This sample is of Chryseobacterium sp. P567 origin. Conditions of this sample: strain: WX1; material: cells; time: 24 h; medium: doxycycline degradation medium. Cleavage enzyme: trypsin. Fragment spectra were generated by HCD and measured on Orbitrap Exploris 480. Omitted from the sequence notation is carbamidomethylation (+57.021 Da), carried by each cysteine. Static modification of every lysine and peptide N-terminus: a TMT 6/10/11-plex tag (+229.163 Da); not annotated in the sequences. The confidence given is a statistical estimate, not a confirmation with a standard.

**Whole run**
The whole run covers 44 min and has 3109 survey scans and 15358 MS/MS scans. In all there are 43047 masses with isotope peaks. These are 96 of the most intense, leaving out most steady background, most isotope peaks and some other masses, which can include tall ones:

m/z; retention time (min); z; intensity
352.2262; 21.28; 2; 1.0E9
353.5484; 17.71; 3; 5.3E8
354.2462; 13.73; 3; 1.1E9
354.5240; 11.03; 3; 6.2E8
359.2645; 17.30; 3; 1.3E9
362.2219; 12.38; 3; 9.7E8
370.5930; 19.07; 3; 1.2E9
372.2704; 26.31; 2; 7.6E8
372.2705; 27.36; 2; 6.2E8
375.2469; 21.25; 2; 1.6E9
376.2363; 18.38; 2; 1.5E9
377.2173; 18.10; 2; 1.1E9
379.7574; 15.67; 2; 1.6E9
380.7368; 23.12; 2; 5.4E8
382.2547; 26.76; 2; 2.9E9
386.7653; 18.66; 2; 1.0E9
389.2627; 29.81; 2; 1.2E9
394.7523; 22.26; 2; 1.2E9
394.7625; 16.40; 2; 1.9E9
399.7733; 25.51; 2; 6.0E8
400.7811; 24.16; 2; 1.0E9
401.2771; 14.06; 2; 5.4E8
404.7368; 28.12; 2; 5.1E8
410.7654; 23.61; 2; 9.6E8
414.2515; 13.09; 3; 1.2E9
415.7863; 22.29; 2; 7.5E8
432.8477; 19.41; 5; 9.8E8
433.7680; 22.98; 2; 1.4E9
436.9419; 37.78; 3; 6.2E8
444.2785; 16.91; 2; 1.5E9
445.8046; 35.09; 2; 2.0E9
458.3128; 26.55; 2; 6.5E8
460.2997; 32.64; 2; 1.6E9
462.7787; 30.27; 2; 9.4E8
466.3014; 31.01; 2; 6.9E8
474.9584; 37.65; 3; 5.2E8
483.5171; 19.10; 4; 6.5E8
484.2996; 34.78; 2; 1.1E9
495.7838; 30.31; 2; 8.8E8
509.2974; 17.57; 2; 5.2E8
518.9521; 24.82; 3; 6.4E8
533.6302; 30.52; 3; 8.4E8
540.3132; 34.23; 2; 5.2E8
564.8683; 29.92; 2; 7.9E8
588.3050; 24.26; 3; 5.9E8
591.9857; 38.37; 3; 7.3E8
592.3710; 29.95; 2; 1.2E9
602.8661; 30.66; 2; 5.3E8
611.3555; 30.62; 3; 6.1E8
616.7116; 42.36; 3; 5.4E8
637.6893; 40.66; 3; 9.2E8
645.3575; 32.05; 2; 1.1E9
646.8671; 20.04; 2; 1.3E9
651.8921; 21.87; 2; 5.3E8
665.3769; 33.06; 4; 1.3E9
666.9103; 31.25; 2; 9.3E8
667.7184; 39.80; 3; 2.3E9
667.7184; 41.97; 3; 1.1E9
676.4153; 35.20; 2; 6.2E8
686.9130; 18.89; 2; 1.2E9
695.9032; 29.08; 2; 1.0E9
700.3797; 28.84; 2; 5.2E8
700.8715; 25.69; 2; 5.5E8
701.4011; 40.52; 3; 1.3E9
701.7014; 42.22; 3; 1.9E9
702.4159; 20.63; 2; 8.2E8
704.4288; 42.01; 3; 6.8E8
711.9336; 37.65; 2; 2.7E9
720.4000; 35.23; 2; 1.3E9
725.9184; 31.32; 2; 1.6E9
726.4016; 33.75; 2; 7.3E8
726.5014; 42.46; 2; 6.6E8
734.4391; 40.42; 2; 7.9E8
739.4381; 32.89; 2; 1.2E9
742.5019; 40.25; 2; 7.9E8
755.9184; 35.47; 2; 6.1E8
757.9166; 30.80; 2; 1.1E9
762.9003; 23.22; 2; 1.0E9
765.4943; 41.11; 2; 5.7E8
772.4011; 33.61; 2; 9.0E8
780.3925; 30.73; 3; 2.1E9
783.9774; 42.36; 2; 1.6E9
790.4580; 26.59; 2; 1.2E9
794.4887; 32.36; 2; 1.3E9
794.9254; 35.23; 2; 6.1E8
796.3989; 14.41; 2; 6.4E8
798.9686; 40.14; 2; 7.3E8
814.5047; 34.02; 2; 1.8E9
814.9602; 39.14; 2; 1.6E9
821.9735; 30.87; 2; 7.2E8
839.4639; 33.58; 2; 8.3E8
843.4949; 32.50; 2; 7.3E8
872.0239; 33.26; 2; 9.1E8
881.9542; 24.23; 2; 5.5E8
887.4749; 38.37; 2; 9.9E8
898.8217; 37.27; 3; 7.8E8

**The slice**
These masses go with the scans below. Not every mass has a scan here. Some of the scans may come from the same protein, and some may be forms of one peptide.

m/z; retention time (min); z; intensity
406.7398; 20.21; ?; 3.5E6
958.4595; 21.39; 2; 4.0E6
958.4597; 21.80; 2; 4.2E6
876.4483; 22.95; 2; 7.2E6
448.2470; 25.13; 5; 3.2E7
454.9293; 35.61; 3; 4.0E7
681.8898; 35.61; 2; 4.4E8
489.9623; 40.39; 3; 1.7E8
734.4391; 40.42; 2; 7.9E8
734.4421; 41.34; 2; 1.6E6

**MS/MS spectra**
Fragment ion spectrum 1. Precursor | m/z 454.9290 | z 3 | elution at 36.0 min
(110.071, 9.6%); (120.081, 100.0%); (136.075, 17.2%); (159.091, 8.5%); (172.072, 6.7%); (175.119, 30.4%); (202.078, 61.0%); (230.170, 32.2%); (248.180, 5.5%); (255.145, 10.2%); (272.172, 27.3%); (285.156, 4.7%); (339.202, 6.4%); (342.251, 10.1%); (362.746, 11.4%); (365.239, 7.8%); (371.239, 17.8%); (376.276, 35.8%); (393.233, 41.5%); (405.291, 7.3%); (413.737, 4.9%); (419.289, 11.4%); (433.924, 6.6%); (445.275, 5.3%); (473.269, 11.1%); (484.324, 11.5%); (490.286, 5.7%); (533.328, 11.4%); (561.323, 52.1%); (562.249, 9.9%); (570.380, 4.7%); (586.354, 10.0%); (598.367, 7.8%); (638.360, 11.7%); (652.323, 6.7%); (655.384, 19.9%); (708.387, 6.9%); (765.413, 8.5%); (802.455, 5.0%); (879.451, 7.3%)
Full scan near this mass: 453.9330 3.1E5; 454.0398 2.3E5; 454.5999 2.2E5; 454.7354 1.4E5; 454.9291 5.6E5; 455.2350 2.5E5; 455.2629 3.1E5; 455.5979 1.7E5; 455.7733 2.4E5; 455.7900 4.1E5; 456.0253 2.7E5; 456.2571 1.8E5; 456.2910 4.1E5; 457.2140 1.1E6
What it could be:
1. YPAFGNLVPR (confidence 99%)
From: succinate dehydrogenase (EU348_02085, A0A411DI48, Chryseobacterium indologenes)
Fragment annotation:
| m/z | ion |
|---|---|
| 120.081 | imm. F |
| 136.075 | imm. Y |
| 172.072 | internal GN |
| 175.119 | y1 |
| 230.170 | cleaved tag |
| 255.145 | y2-NH3 |
| 272.172 | y2 |
| 285.156 | internal GNL |
| 365.239 | a1 |
| 371.239 | y3 |
| 393.233 | b1 |
| 484.324 | y4 |
| 490.286 | b2 |
| 533.328 | a3 |
| 561.323 | b3 |
| 598.367 | y5 |
| 638.360 | y6-NH3 |
| 655.384 | y6 |
| 708.387 | b4 |
| 765.413 | b5 |
| 802.455 | y7 |
| 879.451 | b6 |

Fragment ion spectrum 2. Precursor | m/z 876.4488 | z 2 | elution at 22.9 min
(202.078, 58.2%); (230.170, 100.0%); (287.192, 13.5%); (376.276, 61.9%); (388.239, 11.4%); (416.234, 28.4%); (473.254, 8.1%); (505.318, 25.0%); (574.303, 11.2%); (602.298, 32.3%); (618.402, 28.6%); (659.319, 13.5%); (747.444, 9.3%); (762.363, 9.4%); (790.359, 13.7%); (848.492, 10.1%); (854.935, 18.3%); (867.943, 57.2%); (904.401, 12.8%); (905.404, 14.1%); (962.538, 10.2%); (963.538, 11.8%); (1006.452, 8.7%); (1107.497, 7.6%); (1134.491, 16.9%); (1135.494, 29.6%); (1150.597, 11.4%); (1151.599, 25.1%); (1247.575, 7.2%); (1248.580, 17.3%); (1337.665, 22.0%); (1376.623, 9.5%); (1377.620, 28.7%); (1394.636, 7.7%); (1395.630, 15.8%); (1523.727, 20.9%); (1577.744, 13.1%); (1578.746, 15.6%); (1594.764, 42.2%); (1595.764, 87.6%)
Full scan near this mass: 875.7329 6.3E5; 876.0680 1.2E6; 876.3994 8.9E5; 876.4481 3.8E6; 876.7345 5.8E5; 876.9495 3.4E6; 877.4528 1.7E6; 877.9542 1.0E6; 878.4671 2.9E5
What it could be:
1. GEGEGMNTELEK (confidence 99%)
From: succinate dehydrogenase (EU348_02085, A0A411DI48, Chryseobacterium indologenes)
Fragment annotation:
| m/z | ion |
|---|---|
| 230.170 | cleaved tag |
| 287.192 | b1 |
| 376.276 | y1 |
| 388.239 | a2 |
| 416.234 | b2 |
| 473.254 | b3 |
| 505.318 | y2 |
| 574.303 | a4 |
| 602.298 | b4 |
| 618.402 | y3 |
| 659.319 | b5 |
| 747.444 | y4 |
| 762.363 | a6 |
| 790.359 | b6 |
| 848.492 | y5 |
| 904.401 | b7 |
| 905.404 | b7+i |
| 962.538 | y6 |
| 963.538 | y6+i |
| 1134.491 | b9 |
| 1150.597 | y8 |
| 1247.575 | b10 |
| 1376.623 | b11 |

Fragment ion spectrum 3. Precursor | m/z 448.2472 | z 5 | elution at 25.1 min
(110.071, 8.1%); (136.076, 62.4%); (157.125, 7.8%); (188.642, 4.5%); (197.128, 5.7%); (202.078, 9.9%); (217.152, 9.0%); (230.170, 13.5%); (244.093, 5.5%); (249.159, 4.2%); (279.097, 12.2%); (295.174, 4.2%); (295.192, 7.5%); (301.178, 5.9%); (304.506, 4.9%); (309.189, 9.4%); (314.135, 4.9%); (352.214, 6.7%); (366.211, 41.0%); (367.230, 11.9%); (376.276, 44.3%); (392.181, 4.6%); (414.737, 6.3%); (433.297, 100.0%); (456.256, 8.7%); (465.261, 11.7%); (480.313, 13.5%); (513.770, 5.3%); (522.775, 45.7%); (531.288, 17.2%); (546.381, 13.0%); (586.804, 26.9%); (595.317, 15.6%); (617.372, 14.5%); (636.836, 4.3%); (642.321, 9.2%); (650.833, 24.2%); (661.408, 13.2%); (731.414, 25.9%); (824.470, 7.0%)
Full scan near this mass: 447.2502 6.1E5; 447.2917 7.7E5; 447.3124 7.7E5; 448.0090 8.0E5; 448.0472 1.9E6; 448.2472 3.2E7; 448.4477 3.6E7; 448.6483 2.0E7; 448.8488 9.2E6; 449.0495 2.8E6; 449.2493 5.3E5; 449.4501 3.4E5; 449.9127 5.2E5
What it could be:
1. HIHNPTDQQIYDLGK (confidence 50%)
2. HLHNPTDQQIYDLGK (confidence 50%)
From: succinate dehydrogenase (EU348_02085, A0A411DI48, Chryseobacterium indologenes)
Fragment annotation for the leading candidate:
| m/z | ion |
|---|---|
| 110.071 | imm. H |
| 136.076 | imm. Y |
| 188.642 | y1²⁺ |
| 217.152 | y2²⁺ |
| 230.170 | cleaved tag |
| 244.093 | internal DQ |
| 279.097 | internal YD |
| 309.189 | b3²⁺ |
| 314.135 | internal PTD |
| 366.211 | b4²⁺ |
| 367.230 | b1 |
| 376.276 | y1 |
| 392.181 | internal IYD |
| 414.737 | b5²⁺ |
| 433.297 | y2 |
| 456.256 | b6-H2O²⁺ |
| 465.261 | b6²⁺ |
| 480.313 | b2 |
| 513.770 | b7-H2O²⁺ |
| 522.775 | b7²⁺ |
| 546.381 | y3 |
| 586.804 | b8²⁺ |
| 617.372 | b3 |
| 642.321 | b9-NH3²⁺ |
| 650.833 | b9²⁺ |
| 661.408 | y4 |
| 731.414 | b4 |
| 824.470 | y5 |

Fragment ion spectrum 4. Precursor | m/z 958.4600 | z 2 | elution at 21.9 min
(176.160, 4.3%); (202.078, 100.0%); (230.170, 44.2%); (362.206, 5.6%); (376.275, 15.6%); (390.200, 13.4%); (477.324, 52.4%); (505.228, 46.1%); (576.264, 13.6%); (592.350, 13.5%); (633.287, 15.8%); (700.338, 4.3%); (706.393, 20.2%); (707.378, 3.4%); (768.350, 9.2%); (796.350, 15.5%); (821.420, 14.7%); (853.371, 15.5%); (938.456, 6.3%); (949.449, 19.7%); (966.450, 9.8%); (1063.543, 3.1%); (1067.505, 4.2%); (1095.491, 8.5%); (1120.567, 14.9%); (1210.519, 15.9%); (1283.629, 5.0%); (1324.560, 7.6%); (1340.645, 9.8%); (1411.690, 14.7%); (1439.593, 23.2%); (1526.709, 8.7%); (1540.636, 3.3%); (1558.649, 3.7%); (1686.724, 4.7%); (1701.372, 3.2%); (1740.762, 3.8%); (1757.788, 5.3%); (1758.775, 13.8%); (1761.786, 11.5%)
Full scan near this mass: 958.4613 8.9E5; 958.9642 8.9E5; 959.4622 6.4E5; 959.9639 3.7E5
What it could be:
1. CDAGYGIEN[+0.9840]NDTK (confidence 85%)
2. CDAGYGIENN[+0.9840]DTK (confidence 10%)
From: succinate dehydrogenase (EU348_02085, A0A411DI48, Chryseobacterium indologenes)
Fragment annotation for the leading candidate:
| m/z | ion |
|---|---|
| 230.170 | cleaved tag |
| 362.206 | a1 |
| 376.275 | y1 |
| 390.200 | b1 |
| 477.324 | y2 |
| 505.228 | b2 |
| 576.264 | b3 |
| 592.350 | y3 |
| 633.287 | b4 |
| 706.393 | y4 |
| 768.350 | a5 |
| 796.350 | b5 |
| 821.420 | y5 |
| 853.371 | b6 |
| 938.456 | a7 |
| 949.449 | p-H2O²⁺ |
| 966.450 | b7 |
| 1063.543 | y7 |
| 1067.505 | a8 |
| 1095.491 | b8 |
| 1120.567 | y8 |
| 1210.519 | b9 |
| 1283.629 | y9 |
| 1324.560 | b10 |
| 1340.645 | y10 |
| 1411.690 | y11 |
| 1439.593 | b11 |
| 1526.709 | y12 |
| 1540.636 | b12 |

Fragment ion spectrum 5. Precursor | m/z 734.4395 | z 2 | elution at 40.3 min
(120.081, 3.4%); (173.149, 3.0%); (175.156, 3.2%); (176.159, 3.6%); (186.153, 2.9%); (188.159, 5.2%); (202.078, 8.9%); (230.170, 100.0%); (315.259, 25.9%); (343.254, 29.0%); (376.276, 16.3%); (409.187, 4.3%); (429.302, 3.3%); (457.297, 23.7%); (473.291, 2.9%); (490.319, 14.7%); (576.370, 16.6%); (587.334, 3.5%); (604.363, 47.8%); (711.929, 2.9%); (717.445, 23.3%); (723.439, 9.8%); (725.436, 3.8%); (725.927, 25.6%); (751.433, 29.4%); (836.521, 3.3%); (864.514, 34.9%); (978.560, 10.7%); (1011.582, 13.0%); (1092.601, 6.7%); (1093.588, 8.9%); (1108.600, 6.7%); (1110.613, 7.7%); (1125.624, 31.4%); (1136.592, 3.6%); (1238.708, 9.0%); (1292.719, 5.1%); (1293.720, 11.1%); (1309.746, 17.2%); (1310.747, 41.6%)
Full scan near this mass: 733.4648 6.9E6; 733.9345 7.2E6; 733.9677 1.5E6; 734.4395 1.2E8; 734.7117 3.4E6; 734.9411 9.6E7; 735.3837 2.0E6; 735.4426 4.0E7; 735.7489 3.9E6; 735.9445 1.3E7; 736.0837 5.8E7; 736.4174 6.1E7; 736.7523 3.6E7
What it could be:
1. INFFLNNK (confidence 99%)
From: succinate dehydrogenase (EU348_02085, A0A411DI48, Chryseobacterium indologenes)
Fragment annotation:
| m/z | ion |
|---|---|
| 120.081 | imm. F |
| 230.170 | cleaved tag |
| 315.259 | a1 |
| 343.254 | b1 |
| 376.276 | y1 |
| 409.187 | internal NFF |
| 429.302 | a2 |
| 457.297 | b2 |
| 473.291 | y2-NH3 |
| 490.319 | y2 |
| 576.370 | a3 |
| 587.334 | b3-NH3 |
| 604.363 | b3 |
| 717.445 | y4 |
| 723.439 | a4 |
| 725.436 | p-H2O²⁺ |
| 725.927 | p-NH3²⁺ |
| 751.433 | b4 |
| 836.521 | a5 |
| 864.514 | b5 |
| 978.560 | b6 |
| 1011.582 | y6 |
| 1092.601 | b7 |
| 1108.600 | y7-NH3 |
| 1125.624 | y7 |

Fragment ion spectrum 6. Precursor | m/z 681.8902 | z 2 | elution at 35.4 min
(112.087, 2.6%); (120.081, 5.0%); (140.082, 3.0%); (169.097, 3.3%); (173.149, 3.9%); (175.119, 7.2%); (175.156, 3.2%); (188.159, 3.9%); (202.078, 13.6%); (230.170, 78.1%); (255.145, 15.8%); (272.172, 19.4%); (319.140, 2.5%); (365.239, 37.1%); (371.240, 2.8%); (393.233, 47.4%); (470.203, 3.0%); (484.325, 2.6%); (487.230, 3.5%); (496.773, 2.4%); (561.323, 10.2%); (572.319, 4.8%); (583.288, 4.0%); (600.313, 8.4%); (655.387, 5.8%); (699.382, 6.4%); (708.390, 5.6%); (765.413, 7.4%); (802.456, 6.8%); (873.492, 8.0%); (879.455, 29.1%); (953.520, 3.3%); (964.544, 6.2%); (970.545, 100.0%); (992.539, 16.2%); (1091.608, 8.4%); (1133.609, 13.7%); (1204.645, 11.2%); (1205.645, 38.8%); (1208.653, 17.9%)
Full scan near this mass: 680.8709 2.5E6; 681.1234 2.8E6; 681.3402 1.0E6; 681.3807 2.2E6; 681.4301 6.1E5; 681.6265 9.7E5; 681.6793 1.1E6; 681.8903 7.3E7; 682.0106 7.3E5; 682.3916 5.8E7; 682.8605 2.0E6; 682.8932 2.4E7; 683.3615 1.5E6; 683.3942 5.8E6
The same neutral mass as scan 1, in a different charge state. Shared peaks include scan 1's b5, b6, y1, y2, y3, y4, y6 and y7.
What it could be:
1. YPAFGNLVPR (confidence 99%)
From: succinate dehydrogenase (EU348_02085, A0A411DI48, Chryseobacterium indologenes)
Fragment annotation:
| m/z | ion |
|---|---|
| 112.087 | imm. R-NH3 |
| 120.081 | imm. F |
| 169.097 | internal PA |
| 175.119 | y1 |
| 230.170 | cleaved tag |
| 255.145 | y2-NH3 |
| 272.172 | y2 |
| 319.140 | internal FGN |
| 365.239 | a1 |
| 371.240 | y3 |
| 393.233 | b1 |
| 484.325 | y4 |
| 487.230 | internal PAFGN |
| 561.323 | b3 |
| 600.313 | internal PAFGNL |
| 655.387 | y6 |
| 708.390 | b4 |
| 765.413 | b5 |
| 802.456 | y7 |
| 873.492 | y8 |
| 879.455 | b6 |
| 953.520 | y9-NH3 |
| 964.544 | a7 |
| 970.545 | y9 |
| 992.539 | b7 |
| 1091.608 | b8 |

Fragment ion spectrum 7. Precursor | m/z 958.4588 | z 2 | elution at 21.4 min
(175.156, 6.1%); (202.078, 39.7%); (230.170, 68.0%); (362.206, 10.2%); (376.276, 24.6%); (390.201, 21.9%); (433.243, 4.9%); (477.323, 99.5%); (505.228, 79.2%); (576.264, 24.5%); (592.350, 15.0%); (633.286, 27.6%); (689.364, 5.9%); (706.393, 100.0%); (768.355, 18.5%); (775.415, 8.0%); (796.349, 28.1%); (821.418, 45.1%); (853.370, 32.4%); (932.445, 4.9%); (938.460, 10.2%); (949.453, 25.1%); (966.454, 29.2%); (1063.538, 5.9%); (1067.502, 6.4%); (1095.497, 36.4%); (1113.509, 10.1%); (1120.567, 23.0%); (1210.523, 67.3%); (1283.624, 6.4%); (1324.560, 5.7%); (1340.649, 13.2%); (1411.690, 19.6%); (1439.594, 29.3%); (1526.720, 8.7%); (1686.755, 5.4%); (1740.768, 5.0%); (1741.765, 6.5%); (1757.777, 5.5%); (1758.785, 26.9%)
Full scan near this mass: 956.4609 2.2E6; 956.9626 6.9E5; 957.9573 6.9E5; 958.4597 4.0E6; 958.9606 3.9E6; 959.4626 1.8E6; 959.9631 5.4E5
Same precursor as scan 4. Shared peaks include that scan's y4, y5, y7, y8, y9, y10, y11 and y12.
What it could be:
1. CDAGYGIEN[+0.9840]NDTK (confidence 99%)
From: succinate dehydrogenase (EU348_02085, A0A411DI48, Chryseobacterium indologenes)
Fragment annotation:
| m/z | ion |
|---|---|
| 230.170 | cleaved tag |
| 362.206 | a1 |
| 376.276 | y1 |
| 390.201 | b1 |
| 477.323 | y2 |
| 505.228 | b2 |
| 576.264 | b3 |
| 592.350 | y3 |
| 633.286 | b4 |
| 689.364 | y4-NH3 |
| 706.393 | y4 |
| 768.355 | a5 |
| 796.349 | b5 |
| 821.418 | y5 |
| 853.370 | b6 |
| 932.445 | y6-H2O |
| 938.460 | a7 |
| 949.453 | p-H2O²⁺ |
| 966.454 | b7 |
| 1063.538 | y7 |
| 1067.502 | a8 |
| 1095.497 | b8 |
| 1120.567 | y8 |
| 1210.523 | b9 |
| 1283.624 | y9 |
| 1324.560 | b10 |
| 1340.649 | y10 |
| 1411.690 | y11 |
| 1439.594 | b11 |
| 1526.720 | y12 |

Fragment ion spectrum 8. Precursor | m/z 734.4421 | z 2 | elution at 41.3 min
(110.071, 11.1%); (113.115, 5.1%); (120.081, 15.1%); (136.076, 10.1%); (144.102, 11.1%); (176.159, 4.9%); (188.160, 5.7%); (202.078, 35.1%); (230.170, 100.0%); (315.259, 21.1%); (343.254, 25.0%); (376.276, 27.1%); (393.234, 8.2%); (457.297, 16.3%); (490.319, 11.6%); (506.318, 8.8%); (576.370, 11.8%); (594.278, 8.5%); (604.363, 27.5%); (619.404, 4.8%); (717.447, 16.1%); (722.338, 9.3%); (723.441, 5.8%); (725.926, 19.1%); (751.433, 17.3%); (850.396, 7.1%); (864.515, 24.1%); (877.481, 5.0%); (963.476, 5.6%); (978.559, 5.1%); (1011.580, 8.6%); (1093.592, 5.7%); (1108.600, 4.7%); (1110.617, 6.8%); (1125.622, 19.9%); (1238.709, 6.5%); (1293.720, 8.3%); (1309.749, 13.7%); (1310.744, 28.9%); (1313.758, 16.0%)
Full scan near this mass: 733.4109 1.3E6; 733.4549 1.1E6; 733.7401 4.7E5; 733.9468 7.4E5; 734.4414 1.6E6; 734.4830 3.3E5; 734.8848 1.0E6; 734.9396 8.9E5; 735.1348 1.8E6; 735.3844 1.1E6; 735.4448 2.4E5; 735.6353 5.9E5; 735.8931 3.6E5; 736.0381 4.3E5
Same precursor as scan 5. Recurring here: that scan's b4, b5, b6, y1, y2, y4, y6 and y7.
What it could be:
1. INFFLNNK (confidence 99%)
From: succinate dehydrogenase (EU348_02085, A0A411DI48, Chryseobacterium indologenes)
Fragment annotation:
| m/z | ion |
|---|---|
| 120.081 | imm. F |
| 230.170 | cleaved tag |
| 315.259 | a1 |
| 343.254 | b1 |
| 376.276 | y1 |
| 457.297 | b2 |
| 490.319 | y2 |
| 576.370 | a3 |
| 604.363 | b3 |
| 717.447 | y4 |
| 723.441 | a4 |
| 725.926 | p-NH3²⁺ |
| 751.433 | b4 |
| 864.515 | b5 |
| 978.559 | b6 |
| 1011.580 | y6 |
| 1108.600 | y7-NH3 |
| 1125.622 | y7 |

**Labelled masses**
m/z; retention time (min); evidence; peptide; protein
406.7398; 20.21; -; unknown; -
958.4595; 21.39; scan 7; CDAGYGIEN[+0.9840]NDTK; succinate dehydrogenase (A0A411DI48)
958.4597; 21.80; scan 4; CDAGYGIEN[+0.9840]NDTK (site uncertain); succinate dehydrogenase (A0A411DI48)
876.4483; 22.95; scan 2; GEGEGMNTELEK; succinate dehydrogenase (A0A411DI48)
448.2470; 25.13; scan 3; HIHNPTDQQIYDLGK (I or L uncertain); succinate dehydrogenase (A0A411DI48)
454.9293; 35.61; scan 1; YPAFGNLVPR; succinate dehydrogenase (A0A411DI48)
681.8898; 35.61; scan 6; YPAFGNLVPR; succinate dehydrogenase (A0A411DI48)
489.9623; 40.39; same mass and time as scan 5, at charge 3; INFFLNNK; succinate dehydrogenase (A0A411DI48)
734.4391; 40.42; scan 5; INFFLNNK; succinate dehydrogenase (A0A411DI48)
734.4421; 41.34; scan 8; INFFLNNK; succinate dehydrogenase (A0A411DI48)

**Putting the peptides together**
- Scans 1, 2, 3, 4, 5, 6, 7 and 8: 5 peptides of succinate dehydrogenase (EU348_02085, A0A411DI48, Chryseobacterium indologenes). These scans cover residues 329-338, 349-361, 384-398, 518-525 and 576-587 of its 670 residues.